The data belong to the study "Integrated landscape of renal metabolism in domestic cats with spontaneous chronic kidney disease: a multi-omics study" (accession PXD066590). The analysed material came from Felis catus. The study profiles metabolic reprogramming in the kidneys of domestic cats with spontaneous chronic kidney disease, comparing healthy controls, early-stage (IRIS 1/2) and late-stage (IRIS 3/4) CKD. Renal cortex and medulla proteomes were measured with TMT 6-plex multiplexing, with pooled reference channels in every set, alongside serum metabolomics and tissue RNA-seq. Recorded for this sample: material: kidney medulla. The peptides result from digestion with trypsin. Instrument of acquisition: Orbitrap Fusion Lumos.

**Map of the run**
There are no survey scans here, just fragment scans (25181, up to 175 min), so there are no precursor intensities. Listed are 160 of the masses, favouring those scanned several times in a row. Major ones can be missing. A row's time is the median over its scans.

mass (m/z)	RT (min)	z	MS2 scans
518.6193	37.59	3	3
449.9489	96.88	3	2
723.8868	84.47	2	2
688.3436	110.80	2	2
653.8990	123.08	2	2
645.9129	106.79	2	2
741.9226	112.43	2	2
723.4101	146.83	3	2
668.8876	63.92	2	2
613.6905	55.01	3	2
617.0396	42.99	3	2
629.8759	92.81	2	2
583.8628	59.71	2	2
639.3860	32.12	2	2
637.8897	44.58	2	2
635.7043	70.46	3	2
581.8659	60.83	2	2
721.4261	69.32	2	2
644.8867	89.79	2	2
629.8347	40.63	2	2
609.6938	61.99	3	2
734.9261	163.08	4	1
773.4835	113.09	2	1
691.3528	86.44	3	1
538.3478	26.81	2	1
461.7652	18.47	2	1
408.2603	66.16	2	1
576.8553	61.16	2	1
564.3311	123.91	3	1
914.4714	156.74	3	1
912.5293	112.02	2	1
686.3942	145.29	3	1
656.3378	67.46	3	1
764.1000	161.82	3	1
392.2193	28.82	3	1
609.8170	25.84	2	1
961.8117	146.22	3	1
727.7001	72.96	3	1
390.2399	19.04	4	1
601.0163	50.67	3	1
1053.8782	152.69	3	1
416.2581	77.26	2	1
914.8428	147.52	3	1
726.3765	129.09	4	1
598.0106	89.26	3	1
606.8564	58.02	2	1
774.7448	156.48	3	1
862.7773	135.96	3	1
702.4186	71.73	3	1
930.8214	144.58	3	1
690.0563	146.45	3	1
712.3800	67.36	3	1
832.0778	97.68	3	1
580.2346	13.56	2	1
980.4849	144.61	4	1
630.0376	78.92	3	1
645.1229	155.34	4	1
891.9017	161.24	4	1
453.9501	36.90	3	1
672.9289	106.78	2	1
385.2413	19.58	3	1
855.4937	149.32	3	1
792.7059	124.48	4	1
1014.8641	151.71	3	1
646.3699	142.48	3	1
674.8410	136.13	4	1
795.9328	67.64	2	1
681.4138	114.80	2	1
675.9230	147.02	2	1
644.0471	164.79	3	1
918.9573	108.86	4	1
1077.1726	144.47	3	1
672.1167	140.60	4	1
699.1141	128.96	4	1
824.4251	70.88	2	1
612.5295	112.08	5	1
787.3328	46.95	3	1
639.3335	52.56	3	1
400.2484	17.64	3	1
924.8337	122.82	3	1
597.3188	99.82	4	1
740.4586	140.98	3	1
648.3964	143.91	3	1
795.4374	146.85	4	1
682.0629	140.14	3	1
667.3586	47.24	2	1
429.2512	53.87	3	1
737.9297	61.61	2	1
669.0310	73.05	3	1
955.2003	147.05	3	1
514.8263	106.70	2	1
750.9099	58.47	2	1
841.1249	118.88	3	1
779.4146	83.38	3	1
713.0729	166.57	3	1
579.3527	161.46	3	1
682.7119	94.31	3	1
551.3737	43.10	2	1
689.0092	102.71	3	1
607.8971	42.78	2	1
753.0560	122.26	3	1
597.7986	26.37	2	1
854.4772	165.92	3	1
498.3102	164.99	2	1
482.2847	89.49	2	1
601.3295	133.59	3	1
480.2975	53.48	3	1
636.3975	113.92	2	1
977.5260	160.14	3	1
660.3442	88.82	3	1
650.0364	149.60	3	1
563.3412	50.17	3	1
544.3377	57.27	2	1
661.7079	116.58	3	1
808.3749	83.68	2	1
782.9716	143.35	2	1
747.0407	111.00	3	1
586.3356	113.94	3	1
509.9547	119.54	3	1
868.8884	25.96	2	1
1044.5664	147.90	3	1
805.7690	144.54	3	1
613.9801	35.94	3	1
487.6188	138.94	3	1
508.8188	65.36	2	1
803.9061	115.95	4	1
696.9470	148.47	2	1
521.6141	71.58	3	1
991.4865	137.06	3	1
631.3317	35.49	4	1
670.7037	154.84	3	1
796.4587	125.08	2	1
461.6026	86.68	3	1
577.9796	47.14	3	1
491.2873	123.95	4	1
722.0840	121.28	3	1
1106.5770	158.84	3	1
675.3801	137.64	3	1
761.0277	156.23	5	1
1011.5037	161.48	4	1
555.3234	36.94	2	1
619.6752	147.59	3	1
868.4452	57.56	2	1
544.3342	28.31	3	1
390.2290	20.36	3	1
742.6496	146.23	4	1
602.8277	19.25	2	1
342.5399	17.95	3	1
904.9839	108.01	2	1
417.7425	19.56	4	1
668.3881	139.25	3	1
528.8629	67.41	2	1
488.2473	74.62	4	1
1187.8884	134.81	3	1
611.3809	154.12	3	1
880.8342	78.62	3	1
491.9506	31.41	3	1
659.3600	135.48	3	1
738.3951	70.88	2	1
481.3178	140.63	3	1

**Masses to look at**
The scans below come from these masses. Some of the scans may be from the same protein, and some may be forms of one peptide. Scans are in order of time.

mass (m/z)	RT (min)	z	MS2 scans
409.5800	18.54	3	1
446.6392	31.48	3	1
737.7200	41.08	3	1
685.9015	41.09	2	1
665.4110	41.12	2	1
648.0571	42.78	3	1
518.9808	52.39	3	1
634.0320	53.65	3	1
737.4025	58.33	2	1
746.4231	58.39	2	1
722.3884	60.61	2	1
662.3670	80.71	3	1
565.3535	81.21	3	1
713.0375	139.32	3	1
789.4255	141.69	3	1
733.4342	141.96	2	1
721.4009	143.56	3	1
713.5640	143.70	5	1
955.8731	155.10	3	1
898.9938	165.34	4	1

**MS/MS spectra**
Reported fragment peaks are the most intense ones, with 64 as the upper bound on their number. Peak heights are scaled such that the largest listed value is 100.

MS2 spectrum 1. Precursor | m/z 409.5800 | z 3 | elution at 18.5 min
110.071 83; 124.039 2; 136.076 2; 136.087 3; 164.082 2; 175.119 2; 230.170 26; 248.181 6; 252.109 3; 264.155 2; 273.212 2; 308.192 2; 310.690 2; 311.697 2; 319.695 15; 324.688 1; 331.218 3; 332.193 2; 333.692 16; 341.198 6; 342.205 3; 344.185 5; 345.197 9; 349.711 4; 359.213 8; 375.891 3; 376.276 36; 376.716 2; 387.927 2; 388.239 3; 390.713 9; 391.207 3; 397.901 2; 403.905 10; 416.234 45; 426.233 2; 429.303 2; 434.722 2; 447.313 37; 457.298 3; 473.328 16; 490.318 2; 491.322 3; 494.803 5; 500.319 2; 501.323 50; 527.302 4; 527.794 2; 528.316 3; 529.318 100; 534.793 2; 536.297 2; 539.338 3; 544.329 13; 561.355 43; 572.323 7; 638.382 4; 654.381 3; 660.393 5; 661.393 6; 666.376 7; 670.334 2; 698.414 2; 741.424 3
Matched peaks: 376.276 is y1; 447.313 is y2; 561.355 is y3; 698.414 is y4; 349.711 is y4(2+); 359.213 is b1; 416.234 is b2; 529.318 is b3; 666.376 is b4; 333.692 is b4(2+); 390.713 is b5(2+); 426.233 is b6(2+); 429.303 is y2-18; 544.329 is y3-17; 341.198 is y4-17(2+); 324.688 is b4-18(2+); 331.218 is a1; 388.239 is a2; 501.323 is a3; 638.382 is a4; 403.905 is precursor-17(3+); 252.109 is internal-HN; 110.071 is Imm-H; 230.170 is tag ion
Suggested sequence: (+229.16)-EGLHNAK(+229.16) [0.99]
From: hexokinase (HK1, A0ABI7Y7U3)

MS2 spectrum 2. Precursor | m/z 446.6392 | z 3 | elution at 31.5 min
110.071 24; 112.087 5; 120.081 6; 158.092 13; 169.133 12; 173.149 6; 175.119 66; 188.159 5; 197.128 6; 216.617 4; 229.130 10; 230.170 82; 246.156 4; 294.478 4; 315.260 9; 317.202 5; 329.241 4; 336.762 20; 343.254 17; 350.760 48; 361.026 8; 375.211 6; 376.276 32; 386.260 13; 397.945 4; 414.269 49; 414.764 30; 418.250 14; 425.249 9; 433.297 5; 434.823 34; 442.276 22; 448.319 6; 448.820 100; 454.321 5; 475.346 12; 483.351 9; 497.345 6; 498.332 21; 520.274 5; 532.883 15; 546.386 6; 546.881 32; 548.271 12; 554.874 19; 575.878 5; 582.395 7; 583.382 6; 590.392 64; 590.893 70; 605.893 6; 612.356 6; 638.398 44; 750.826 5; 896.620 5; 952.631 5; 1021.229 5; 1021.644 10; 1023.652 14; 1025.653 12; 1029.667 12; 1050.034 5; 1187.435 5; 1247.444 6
Matched peaks: 175.119 is y1; 246.156 is y2; 442.276 is y4; 638.398 is y6; 498.332 is y7(2+); 343.254 is b1; 350.760 is b2(2+); 448.820 is b4(2+); 497.345 is b5(2+); 546.881 is b6(2+); 582.395 is b7(2+); 158.092 is y1-17; 229.130 is y2-17; 425.249 is y4-17; 315.260 is a1; 112.087 is Imm-R-17; 230.170 is tag ion
Suggested sequence: (+229.16)-LK(+229.16)PVPVAR [0.99]
From: Gelsolin-like domain-containing protein (CAPG, A0ABI7W0S4)

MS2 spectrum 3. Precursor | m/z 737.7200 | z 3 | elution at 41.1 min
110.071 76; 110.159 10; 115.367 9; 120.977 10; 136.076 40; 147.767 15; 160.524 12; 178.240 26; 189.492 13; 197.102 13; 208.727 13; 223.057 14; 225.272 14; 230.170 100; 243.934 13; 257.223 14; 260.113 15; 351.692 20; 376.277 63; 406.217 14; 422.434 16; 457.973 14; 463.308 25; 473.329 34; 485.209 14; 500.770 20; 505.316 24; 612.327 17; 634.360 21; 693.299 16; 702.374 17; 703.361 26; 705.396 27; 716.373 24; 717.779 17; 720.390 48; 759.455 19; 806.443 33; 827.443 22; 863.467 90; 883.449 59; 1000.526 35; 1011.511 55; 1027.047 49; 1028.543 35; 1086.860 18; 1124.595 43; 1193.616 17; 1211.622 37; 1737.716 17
Matched peaks: 376.277 is y1; 505.316 is y2; 634.360 is y3; 705.396 is y4; 806.443 is y5; 863.467 is y6; 1000.526 is y7; 500.770 is y7(2+); 720.390 is b4; 883.449 is b5; 1011.511 is b6; 1124.595 is b7; 1211.622 is b8; 703.361 is b10(2+); 702.374 is b4-18; 1193.616 is b8-18; 110.071 is Imm-H; 136.076 is Imm-Y; 230.170 is tag ion
Suggested sequence: (+229.16)-FNQTYQLSHGTAEEK(+229.16) [0.99]
From: Tubulin--tyrosine ligase-like protein 12 SET-like domain-containing protein (TTLL12, A0ABI7ZRJ5)

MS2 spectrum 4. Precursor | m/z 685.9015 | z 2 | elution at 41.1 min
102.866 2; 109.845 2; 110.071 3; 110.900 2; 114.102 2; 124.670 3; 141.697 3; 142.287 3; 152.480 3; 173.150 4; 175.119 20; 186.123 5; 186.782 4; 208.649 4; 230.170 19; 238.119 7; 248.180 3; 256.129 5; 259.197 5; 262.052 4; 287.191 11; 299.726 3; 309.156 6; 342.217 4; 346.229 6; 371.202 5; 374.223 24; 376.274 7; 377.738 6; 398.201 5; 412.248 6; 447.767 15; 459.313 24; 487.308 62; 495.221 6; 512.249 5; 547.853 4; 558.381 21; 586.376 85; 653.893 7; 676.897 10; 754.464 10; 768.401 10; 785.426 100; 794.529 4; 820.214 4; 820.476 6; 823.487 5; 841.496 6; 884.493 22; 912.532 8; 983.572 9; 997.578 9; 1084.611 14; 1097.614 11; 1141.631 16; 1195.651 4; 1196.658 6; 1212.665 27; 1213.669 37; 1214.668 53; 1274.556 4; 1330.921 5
Matched peaks: 175.119 is y1; 785.426 is y8; 884.493 is y9; 997.578 is y10; 1084.611 is y11; 287.191 is b1; 374.223 is b2; 487.308 is b3; 586.376 is b4; 754.464 is b6; 841.496 is b7; 912.532 is b8; 983.572 is b9; 1097.614 is b10; 371.202 is y3-17; 768.401 is y8-17; 823.487 is b7-18; 259.197 is a1; 346.229 is a2; 459.313 is a3; 558.381 is a4; 676.897 is precursor-18(2+); 238.119 is internal-PAS-18; 256.129 is internal-PAS; 398.201 is internal-PASAA; 512.249 is internal-PASAAN; 230.170 is tag ion
Suggested sequence: (+229.16)-GSLVPASAANVR [0.99]
From: Inter-alpha-trypsin inhibitor heavy chain H1 (ITIH1, A0ABI8AD18)

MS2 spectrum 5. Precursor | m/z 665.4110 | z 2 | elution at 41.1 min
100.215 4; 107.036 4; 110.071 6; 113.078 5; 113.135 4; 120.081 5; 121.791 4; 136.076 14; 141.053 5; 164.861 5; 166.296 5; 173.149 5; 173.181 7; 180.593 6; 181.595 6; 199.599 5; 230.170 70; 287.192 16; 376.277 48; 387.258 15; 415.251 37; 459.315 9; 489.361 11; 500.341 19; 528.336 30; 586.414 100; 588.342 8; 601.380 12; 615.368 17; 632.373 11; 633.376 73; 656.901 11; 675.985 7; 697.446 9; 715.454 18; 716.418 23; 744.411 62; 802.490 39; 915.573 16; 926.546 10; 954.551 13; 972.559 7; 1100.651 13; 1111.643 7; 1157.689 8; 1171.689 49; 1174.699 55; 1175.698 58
Matched peaks: 376.277 is y1; 489.361 is y2; 586.414 is y3; 715.454 is y4; 802.490 is y5; 915.573 is y6; 287.192 is b1; 415.251 is b2; 528.336 is b3; 615.368 is b4; 744.411 is b5; 954.551 is b7; 697.446 is y4-18; 387.258 is a2; 500.341 is a3; 716.418 is a5; 656.901 is precursor-17(2+); 230.170 is tag ion
Suggested sequence: (+229.16)-GQISEPLK(+229.16) [0.99]
From: hexokinase (HK1, A0ABI7Y7U3)

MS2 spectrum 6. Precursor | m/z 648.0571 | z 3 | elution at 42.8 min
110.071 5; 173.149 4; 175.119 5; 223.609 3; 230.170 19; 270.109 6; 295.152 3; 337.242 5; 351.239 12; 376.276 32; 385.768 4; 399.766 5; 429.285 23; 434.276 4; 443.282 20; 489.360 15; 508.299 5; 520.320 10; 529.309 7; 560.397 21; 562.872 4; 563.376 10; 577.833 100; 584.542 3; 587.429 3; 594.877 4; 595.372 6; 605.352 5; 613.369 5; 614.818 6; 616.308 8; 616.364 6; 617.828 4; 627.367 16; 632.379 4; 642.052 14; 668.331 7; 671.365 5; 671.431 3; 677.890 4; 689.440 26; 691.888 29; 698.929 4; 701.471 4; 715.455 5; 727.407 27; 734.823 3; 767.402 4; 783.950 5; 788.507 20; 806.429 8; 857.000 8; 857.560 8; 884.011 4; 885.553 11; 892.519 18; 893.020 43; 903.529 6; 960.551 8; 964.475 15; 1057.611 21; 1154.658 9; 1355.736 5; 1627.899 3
Matched peaks: 376.276 is y1; 489.360 is y2; 560.397 is y3; 689.440 is y4; 788.507 is y5; 903.529 is y6; 960.551 is y7; 1057.611 is y8; 529.309 is y8(2+); 1355.736 is y12; 587.429 is b1; 701.471 is b3; 351.239 is b3(2+); 399.766 is b4(2+); 885.553 is b5; 443.282 is b5(2+); 520.320 is b7(2+); 1154.658 is b8; 577.833 is b8(2+); 627.367 is b9(2+); 691.888 is b10(2+); 727.407 is b11(2+); 783.950 is b12(2+); 671.431 is y4-18; 434.276 is b5-18(2+); 857.560 is a5; 642.052 is precursor-18(3+); 270.109 is internal-PGD; 230.170 is tag ion
Suggested sequence: (+229.16)-K(+229.16)GGPSPGDVEAIK(+229.16) [0.99]
From: U2A'/phosphoprotein 32 family A C-terminal domain-containing protein (SNRPA1, A0ABI7WF99)

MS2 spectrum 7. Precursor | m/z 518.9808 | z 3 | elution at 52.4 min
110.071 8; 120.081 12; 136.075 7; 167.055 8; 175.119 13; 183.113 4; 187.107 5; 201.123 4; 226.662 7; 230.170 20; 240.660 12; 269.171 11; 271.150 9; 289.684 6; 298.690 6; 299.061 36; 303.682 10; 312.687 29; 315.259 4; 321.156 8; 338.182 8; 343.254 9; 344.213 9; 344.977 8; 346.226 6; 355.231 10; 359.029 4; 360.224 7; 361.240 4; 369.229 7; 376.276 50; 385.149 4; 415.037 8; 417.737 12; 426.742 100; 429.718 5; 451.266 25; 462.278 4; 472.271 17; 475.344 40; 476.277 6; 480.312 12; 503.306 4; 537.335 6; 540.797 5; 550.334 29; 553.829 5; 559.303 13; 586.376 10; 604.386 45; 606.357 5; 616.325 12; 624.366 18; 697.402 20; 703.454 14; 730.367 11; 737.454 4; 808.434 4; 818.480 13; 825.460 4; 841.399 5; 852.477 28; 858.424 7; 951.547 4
Matched peaks: 376.276 is y1; 475.344 is y2; 604.386 is y3; 703.454 is y4; 818.480 is y5; 343.254 is b1; 480.312 is b2; 240.660 is b2(2+); 537.335 is b3; 269.171 is b3(2+); 624.366 is b4; 312.687 is b4(2+); 737.454 is b5; 369.229 is b5(2+); 852.477 is b6; 426.742 is b6(2+); 951.547 is b7; 476.277 is b7(2+); 540.797 is b8(2+); 586.376 is y3-18; 606.357 is b4-18; 303.682 is b4-18(2+); 360.224 is b5-18(2+); 417.737 is b6-18(2+); 315.259 is a1; 183.113 is internal-SL-18; 201.123 is internal-SL; 110.071 is Imm-H; 230.170 is tag ion
Suggested sequence: (+229.16)-LHGSLDVEVK(+229.16) [0.99]
From: Lipopolysaccharide-binding protein (LBP, A0ABI8A2Q5)

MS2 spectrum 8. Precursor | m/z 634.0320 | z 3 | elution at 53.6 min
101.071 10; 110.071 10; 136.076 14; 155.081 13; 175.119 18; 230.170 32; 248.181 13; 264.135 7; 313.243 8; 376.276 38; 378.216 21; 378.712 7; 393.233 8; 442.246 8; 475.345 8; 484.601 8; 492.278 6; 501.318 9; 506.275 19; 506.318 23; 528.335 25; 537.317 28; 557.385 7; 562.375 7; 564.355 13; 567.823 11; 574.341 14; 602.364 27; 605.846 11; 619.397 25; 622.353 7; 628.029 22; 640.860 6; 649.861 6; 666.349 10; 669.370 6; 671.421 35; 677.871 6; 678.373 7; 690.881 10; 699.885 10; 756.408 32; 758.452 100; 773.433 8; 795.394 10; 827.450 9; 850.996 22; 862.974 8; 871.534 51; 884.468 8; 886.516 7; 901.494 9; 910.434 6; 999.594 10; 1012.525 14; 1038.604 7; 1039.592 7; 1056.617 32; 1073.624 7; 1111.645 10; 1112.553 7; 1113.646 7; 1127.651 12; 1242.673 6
Matched peaks: none made
Suggested sequence: none found

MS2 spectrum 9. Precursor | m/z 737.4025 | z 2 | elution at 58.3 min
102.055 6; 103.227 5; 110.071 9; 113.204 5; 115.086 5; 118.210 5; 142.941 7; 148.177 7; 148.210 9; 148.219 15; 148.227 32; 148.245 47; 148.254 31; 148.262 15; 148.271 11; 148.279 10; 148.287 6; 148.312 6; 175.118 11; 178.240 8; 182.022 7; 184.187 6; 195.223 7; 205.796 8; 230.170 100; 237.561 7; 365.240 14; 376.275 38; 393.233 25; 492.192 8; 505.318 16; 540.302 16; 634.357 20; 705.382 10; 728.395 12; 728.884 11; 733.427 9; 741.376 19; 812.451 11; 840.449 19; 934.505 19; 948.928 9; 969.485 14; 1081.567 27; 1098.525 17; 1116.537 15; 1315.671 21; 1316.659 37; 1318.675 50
Matched peaks: 376.275 is y1; 505.318 is y2; 634.357 is y3; 733.427 is y4; 934.505 is y6; 1081.567 is y7; 393.233 is b1; 540.302 is b2; 741.376 is b4; 840.449 is b5; 969.485 is b6; 1098.525 is b7; 365.240 is a1; 812.451 is a5; 728.395 is precursor-18(2+); 728.884 is precursor-17(2+); 102.055 is Imm-E; 230.170 is tag ion
Suggested sequence: (+229.16)-YFSNVEEK(+229.16) [0.99]
From: HscB mitochondrial iron-sulfur cluster cochaperone (HSCB, A0ABI8AIE6)

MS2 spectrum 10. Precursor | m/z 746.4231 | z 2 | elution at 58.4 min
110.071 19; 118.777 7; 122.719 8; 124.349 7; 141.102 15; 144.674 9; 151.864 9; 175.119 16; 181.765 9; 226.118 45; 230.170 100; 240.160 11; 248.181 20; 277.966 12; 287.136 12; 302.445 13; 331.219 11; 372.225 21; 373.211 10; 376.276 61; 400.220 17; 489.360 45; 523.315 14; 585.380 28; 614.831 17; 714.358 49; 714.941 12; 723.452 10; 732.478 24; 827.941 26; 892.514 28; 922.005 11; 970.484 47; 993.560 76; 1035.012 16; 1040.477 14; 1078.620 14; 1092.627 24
Matched peaks: none made
Suggested sequence: no peptide assigned

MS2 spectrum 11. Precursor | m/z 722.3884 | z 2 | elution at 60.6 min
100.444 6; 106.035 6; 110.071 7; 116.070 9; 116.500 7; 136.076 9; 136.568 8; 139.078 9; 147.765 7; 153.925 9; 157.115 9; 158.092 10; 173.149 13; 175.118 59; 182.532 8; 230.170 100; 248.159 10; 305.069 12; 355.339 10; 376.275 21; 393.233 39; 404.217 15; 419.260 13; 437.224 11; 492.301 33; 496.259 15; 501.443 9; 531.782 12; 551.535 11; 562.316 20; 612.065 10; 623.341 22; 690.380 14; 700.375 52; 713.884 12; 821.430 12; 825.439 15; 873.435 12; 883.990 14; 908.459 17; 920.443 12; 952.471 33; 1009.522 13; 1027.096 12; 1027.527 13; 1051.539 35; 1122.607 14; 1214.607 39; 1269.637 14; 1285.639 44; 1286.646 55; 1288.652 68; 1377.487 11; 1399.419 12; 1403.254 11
Matched peaks: 175.118 is y1; 821.430 is y7; 952.471 is y8; 1051.539 is y9; 393.233 is b1; 492.301 is b2; 623.341 is b3; 825.439 is b5; 1027.527 is b7; 1269.637 is b9; 158.092 is y1-17; 908.459 is b6-18; 1009.522 is b7-18; 1122.607 is b8-18; 136.076 is Imm-Y; 230.170 is tag ion
Suggested sequence: (+229.16)-YVMTTTTLER [0.99]
From: Eukaryotic translation initiation factor 2 subunit 1 (EIF2S1, A0ABI8AB23)

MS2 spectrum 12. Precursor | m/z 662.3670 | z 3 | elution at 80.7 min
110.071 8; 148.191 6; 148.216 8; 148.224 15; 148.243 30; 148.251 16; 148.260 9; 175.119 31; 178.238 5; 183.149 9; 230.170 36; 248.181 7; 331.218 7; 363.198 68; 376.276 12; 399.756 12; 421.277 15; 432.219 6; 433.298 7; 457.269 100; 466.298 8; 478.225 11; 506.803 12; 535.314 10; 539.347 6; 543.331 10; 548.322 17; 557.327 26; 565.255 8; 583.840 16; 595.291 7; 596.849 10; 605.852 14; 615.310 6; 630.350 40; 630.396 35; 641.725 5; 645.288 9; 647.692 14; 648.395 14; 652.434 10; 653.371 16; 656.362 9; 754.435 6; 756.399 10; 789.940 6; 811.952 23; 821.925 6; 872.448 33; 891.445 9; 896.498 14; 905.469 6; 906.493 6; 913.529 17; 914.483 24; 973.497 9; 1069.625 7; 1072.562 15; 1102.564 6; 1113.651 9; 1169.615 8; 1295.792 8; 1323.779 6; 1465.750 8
Matched peaks: 175.119 is y1; 363.198 is y3; 478.225 is y4; 565.255 is y5; 872.448 is y8; 973.497 is y9; 1072.562 is y10; 821.925 is y15(2+); 399.756 is b5(2+); 913.529 is b6; 457.269 is b6(2+); 506.803 is b7(2+); 1113.651 is b8; 557.327 is b8(2+); 605.852 is b9(2+); 1323.779 is b10; 754.435 is b12(2+); 811.952 is b13(2+); 645.288 is y6-17; 539.347 is b3-17; 652.434 is b4-17; 896.498 is b6-17; 548.322 is b8-18(2+); 596.849 is b9-18(2+); 1295.792 is a10; 656.362 is precursor-18(3+); 230.170 is tag ion
Suggested sequence: (+229.16)-IGRIEDVTPIPSDSTR [0.99]
From: Ribosomal protein S14 (RPS14, A0ABI7YH48)

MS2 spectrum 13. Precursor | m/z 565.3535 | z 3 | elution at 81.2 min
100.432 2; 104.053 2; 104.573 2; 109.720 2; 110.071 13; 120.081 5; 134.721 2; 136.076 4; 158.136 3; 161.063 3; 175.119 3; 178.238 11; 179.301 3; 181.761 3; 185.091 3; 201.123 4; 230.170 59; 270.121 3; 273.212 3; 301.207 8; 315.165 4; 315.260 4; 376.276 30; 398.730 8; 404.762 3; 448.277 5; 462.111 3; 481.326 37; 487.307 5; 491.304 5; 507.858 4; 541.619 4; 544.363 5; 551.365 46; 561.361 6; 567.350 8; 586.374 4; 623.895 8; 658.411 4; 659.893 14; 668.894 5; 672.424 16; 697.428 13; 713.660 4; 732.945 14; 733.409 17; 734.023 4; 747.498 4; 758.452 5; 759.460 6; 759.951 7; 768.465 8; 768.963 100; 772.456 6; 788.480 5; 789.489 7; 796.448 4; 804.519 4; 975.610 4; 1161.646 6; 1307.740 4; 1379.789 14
Matched peaks: 376.276 is y1; 491.304 is y2; 481.326 is y4(2+); 567.350 is y6(2+); 623.895 is y7(2+); 697.428 is y8(2+); 301.207 is b1; 448.277 is b2; 561.361 is b3; 733.409 is b5; 659.893 is b8(2+); 273.212 is a1; 586.374 is internal-DIK(+229.16); 120.081 is Imm-F; 230.170 is tag ion
Suggested sequence: (+229.16)-AFIGDIK(+229.16)DK(+229.16) [0.99]
From: Inter-alpha-trypsin inhibitor heavy chain H1 (ITIH1, A0ABI8AD18)

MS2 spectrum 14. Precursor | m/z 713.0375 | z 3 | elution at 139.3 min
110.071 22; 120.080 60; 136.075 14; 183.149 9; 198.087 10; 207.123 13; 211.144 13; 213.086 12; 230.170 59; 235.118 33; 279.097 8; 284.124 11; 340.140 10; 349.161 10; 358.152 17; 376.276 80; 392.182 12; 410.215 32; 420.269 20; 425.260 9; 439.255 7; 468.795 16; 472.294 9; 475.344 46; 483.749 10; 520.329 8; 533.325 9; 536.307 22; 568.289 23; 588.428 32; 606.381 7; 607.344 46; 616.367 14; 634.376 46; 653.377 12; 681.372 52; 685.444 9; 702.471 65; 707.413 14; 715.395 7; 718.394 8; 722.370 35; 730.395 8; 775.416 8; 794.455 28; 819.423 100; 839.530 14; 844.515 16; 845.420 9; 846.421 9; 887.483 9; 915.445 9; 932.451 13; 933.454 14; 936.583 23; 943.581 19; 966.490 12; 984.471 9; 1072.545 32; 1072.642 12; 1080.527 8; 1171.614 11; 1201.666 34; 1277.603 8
Matched peaks: 376.276 is y1; 536.307 is y2; 607.344 is y3; 722.370 is y4; 819.423 is y5; 410.215 is y5(2+); 966.490 is y6; 483.749 is y6(2+); 358.152 is b3; 568.289 is b5; 681.372 is b6; 794.455 is b7; 1072.545 is b9; 1171.614 is b10; 340.140 is b3-18; 653.377 is a6; 183.149 is internal-PL-28; 211.144 is internal-PL; 213.086 is internal-PD; 279.097 is internal-YD; 284.124 is internal-PDA; 392.182 is internal-IYD; 110.071 is Imm-H; 120.080 is Imm-F; 136.075 is Imm-Y; 230.170 is tag ion
Suggested sequence: HGYPLIIYDVFPDAC(+57.02)K(+229.16) [0.99]
From: 3-hydroxyisobutyrate dehydrogenase (HIBADH, A0ABI7XB76)

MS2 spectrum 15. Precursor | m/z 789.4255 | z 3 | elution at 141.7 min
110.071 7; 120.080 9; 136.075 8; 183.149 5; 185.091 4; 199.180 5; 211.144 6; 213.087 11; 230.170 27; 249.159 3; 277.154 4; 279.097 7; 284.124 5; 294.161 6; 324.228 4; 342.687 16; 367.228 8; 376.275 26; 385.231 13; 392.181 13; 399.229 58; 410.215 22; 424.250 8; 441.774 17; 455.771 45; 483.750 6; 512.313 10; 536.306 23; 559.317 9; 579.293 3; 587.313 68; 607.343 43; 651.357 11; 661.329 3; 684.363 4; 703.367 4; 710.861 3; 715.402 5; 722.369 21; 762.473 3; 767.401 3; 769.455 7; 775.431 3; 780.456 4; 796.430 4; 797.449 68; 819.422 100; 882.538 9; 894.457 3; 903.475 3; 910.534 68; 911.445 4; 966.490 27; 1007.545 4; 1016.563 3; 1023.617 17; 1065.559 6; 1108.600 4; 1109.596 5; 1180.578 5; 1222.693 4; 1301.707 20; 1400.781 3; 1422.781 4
Compared with scan 14, this peptide measures about 229.16 Da heavier. The peaks in common include that scan's y1, y2, y3, y4, y5, y5(2+), y6 and y6(2+). Shifted by that mass: scan 14's b3 to 587.313, b5 to 797.449, b6 to 910.534, b7 to 1023.617, b9 to 1301.707.
Matched peaks: 376.275 is y1; 536.306 is y2; 607.343 is y3; 722.369 is y4; 819.422 is y5; 410.215 is y5(2+); 966.490 is y6; 483.750 is y6(2+); 1065.559 is y7; 1180.578 is y8; 367.228 is b1; 424.250 is b2; 587.313 is b3; 294.161 is b3(2+); 684.363 is b4; 342.687 is b4(2+); 797.449 is b5; 399.229 is b5(2+); 910.534 is b6; 455.771 is b6(2+); 1023.617 is b7; 512.313 is b7(2+); 1301.707 is b9; 651.357 is b9(2+); 1400.781 is b10; 559.317 is a3; 769.455 is a5; 882.538 is a6; 183.149 is internal-PL-28; 185.091 is internal-PD-28; 211.144 is internal-PL; 213.087 is internal-PD; 249.159 is internal-IY-28; 277.154 is internal-IY; 279.097 is internal-YD; 284.124 is internal-PDA; 324.228 is internal-PLI; 392.181 is internal-IYD; 715.402 is internal-PLIIYD; 110.071 is Imm-H; 120.080 is Imm-F; 136.075 is Imm-Y; 230.170 is tag ion
Suggested sequence: (+229.16)-HGYPLIIYDVFPDAC(+57.02)K(+229.16) [0.99]
From: 3-hydroxyisobutyrate dehydrogenase (HIBADH, A0ABI7XB76)

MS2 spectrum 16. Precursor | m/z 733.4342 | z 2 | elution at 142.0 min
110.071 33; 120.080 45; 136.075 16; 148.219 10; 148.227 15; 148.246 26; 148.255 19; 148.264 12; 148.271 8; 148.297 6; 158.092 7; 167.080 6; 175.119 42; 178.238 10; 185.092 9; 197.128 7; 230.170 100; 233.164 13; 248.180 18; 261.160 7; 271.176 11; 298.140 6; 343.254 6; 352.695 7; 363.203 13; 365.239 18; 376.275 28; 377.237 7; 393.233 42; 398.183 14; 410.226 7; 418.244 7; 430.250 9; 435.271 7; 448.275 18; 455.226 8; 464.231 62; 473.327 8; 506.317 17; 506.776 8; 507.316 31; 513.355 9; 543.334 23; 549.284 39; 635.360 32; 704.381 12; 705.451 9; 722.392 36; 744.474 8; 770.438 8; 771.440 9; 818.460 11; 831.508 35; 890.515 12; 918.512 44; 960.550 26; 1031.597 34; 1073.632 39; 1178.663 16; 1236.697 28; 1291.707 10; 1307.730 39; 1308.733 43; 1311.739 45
Matched peaks: 175.119 is y1; 435.271 is y3; 744.474 is y6; 831.508 is y7; 960.550 is y8; 1073.632 is y9; 393.233 is b1; 506.317 is b2; 635.360 is b3; 722.392 is b4; 918.512 is b6; 1031.597 is b7; 1178.663 is b8; 158.092 is y1-17; 271.176 is y2-17; 418.244 is y3-17; 704.381 is b4-18; 365.239 is a1; 890.515 is a6; 120.080 is Imm-F; 136.075 is Imm-Y; 230.170 is tag ion
Suggested sequence: (+229.16)-YIESPVLFLR [0.99]
From: Tubulin--tyrosine ligase-like protein 12 SET-like domain-containing protein (TTLL12, A0ABI7ZRJ5)

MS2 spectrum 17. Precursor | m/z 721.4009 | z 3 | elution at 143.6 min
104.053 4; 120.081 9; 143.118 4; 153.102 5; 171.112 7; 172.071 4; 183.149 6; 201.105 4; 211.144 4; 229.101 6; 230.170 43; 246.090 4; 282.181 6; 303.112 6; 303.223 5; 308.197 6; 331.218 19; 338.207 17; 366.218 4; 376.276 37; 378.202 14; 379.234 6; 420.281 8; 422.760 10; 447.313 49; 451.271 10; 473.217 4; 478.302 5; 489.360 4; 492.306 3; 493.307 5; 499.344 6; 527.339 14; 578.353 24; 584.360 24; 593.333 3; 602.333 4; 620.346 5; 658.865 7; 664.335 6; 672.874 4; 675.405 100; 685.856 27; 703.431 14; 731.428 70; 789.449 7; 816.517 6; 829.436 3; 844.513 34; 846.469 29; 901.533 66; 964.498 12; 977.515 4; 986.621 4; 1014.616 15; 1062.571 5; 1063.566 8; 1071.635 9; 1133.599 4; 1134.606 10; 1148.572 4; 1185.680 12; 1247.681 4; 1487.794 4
Matched peaks: 376.276 is y1; 447.313 is y2; 578.353 is y3; 675.405 is y4; 338.207 is y4(2+); 789.449 is y5; 846.469 is y6; 977.515 is y7; 1148.572 is y9; 331.218 is b1; 527.339 is b3; 584.360 is b4; 731.428 is b5; 844.513 is b6; 901.533 is b7; 1014.616 is b8; 1071.635 is b9; 1185.680 is b10; 1487.794 is b13; 829.436 is y6-17; 303.223 is a1; 499.344 is a3; 703.431 is a5; 816.517 is a6; 986.621 is a8; 143.118 is internal-IG-28; 171.112 is internal-IG; 172.071 is internal-GN; 201.105 is internal-PM-28; 229.101 is internal-PM; 246.090 is internal-NM; 303.112 is internal-GNM; 104.053 is Imm-M; 120.081 is Imm-F; 230.170 is tag ion
Suggested sequence: (+229.16)-TPVGFIGLGNMGNPMAK(+229.16) [0.99]
From: 3-hydroxyisobutyrate dehydrogenase (HIBADH, A0ABI7XB76)

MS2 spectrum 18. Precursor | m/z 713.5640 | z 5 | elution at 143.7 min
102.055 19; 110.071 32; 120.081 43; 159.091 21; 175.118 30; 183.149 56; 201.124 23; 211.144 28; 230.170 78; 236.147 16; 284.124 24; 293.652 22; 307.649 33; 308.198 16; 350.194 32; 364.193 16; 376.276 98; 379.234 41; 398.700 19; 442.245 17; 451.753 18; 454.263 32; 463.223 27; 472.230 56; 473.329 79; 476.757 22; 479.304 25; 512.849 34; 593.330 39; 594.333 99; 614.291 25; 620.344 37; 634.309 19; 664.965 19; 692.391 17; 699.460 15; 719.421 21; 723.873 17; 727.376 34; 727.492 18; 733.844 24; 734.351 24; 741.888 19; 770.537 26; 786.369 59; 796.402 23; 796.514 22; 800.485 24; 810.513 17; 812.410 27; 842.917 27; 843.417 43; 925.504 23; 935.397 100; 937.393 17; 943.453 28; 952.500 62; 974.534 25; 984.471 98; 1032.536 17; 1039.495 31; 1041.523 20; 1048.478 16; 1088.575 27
Matched peaks: 175.118 is y1; 952.500 is y8; 476.757 is y8(2+); 974.534 is y15(2+); 1088.575 is y17(2+); 634.309 is b4; 935.397 is b7; 1048.478 is b8; 102.055 is Imm-E; 110.071 is Imm-H; 230.170 is tag ion
Suggested sequence: (+229.16)-GMTDEDGLEPIIDK(+229.16)PPEDSLPLEMLGHR at M+1 [0.60]
From: Inter-alpha-trypsin inhibitor heavy chain H1 (ITIH1, A0ABI8AD18), if the peptide is right

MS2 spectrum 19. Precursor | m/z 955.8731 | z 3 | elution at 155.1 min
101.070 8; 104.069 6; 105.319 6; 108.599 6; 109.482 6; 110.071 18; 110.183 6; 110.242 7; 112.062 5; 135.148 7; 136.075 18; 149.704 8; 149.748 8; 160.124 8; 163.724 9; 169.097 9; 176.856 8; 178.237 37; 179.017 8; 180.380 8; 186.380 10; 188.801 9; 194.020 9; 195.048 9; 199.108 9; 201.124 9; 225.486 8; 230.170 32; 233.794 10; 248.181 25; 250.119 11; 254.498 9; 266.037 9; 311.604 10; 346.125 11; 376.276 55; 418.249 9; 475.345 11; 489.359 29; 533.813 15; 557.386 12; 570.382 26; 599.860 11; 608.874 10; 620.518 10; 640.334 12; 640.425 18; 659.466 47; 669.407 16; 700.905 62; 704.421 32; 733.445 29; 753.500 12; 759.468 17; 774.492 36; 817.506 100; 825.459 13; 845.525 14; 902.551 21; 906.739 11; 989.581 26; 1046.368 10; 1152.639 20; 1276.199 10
Matched peaks: 376.276 is y1; 489.359 is y2; 659.466 is y4; 774.492 is y5; 845.525 is y6; 902.551 is y7; 989.581 is y8; 1152.639 is y9; 557.386 is b3; 704.421 is b4; 817.506 is b5; 640.425 is b4-64; 136.075 is Imm-Y; 230.170 is tag ion
Suggested sequence: (+229.16)-IITM(+15.99)LPTSINAIEAYSGAN(+0.98)GILK(+229.16) [0.99]
From: 3-hydroxyisobutyrate dehydrogenase (HIBADH, A0ABI7XB76)

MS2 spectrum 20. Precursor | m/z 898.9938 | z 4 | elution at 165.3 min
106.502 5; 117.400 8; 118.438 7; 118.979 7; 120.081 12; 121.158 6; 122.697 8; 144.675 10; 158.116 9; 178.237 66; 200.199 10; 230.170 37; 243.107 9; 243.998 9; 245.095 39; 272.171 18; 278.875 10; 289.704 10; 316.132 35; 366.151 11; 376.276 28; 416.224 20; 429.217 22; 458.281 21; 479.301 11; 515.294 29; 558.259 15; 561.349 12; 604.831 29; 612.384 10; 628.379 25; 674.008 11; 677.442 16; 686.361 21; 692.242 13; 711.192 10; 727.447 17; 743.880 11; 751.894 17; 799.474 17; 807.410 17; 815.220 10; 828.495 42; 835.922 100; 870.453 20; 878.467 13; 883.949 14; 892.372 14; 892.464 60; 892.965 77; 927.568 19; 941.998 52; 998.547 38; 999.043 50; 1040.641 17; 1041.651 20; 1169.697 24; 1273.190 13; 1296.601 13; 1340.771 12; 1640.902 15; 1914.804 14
Matched peaks: 272.171 is y2; 416.224 is y4; 515.294 is y5; 628.379 is y6; 727.447 is y7; 828.495 is y8; 927.568 is y9; 1040.641 is y10; 1169.697 is y11; 604.831 is b9(2+); 686.361 is b10(2+); 807.410 is b12(2+); 835.922 is b13(2+); 892.464 is b14(2+); 941.998 is b15(2+); 998.547 is b16(2+); 883.949 is b14-17(2+); 243.107 is internal-NQ; 245.095 is internal-PM(+15.99); 316.132 is internal-PM(+15.99)A; 429.217 is internal-LPM(+15.99)A; 558.259 is internal-PM(+15.99)ALE; 230.170 is tag ion; 892.965 is b14(2+) 13C; 999.043 is b16(2+) 13C; 1041.651 is y10 13C
Suggested sequence: (+229.16)-VNLIGEHTDYNQGLVLPM(+15.99)ALELVTVLVGSPR [0.99]
From: Galactokinase 1 (GALK1, A0ABI8ADP9)

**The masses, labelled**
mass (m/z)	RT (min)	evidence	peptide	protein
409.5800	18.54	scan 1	(+229.16)-EGLHNAK(+229.16)	HK1
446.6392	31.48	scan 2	(+229.16)-LK(+229.16)PVPVAR	CAPG
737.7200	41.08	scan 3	(+229.16)-FNQTYQLSHGTAEEK(+229.16)	TTLL12
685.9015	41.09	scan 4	(+229.16)-GSLVPASAANVR	ITIH1
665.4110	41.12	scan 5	(+229.16)-GQISEPLK(+229.16)	HK1
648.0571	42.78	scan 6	(+229.16)-K(+229.16)GGPSPGDVEAIK(+229.16)	SNRPA1
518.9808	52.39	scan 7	(+229.16)-LHGSLDVEVK(+229.16)	LBP
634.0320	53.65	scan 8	unlabelled	-
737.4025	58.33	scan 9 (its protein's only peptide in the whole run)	(+229.16)-YFSNVEEK(+229.16)	HSCB (rests on one peptide)
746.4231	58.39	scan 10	unlabelled	-
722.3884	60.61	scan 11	(+229.16)-YVMTTTTLER	EIF2S1
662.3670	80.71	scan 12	(+229.16)-IGRIEDVTPIPSDSTR	RPS14
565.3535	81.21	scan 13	(+229.16)-AFIGDIK(+229.16)DK(+229.16)	ITIH1
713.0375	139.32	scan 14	HGYPLIIYDVFPDAC(+57.02)K(+229.16)	HIBADH
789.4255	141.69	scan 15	(+229.16)-HGYPLIIYDVFPDAC(+57.02)K(+229.16)	HIBADH
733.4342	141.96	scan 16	(+229.16)-YIESPVLFLR	TTLL12
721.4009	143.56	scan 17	(+229.16)-TPVGFIGLGNMGNPMAK(+229.16)	HIBADH
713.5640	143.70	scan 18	(+229.16)-GMTDEDGLEPIIDK(+229.16)PPEDSLPLEMLGHR at M+1 (uncertain)	ITIH1, if the peptide is right
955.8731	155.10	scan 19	(+229.16)-IITM(+15.99)LPTSINAIEAYSGAN(+0.98)GILK(+229.16)	HIBADH
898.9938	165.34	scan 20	(+229.16)-VNLIGEHTDYNQGLVLPM(+15.99)ALELVTVLVGSPR	GALK1

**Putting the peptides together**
- Scans 1 and 5: 2 peptides of hexokinase (HK1, A0ABI7Y7U3). These scans cover residues 486-492 and 909-916 of its 1056 residues.
- Scans 3 and 16: 2 peptides of Tubulin--tyrosine ligase-like protein 12 SET-like domain-containing protein (TTLL12, A0ABI7ZRJ5). These scans cover residues 174-188 and 453-462 of its 645 residues.
- Scans 4 and 13: 2 peptides of Inter-alpha-trypsin inhibitor heavy chain H1 (ITIH1, A0ABI8AD18). These scans cover residues 107-115 and 341-352 of its 910 residues. Scan 18 may belong here too.
- Scans 14, 15, 17 and 19: 3 peptides of 3-hydroxyisobutyrate dehydrogenase (HIBADH, A0ABI7XB76). These scans cover residues 40-56, 61-76 and 99-121 of its 336 residues.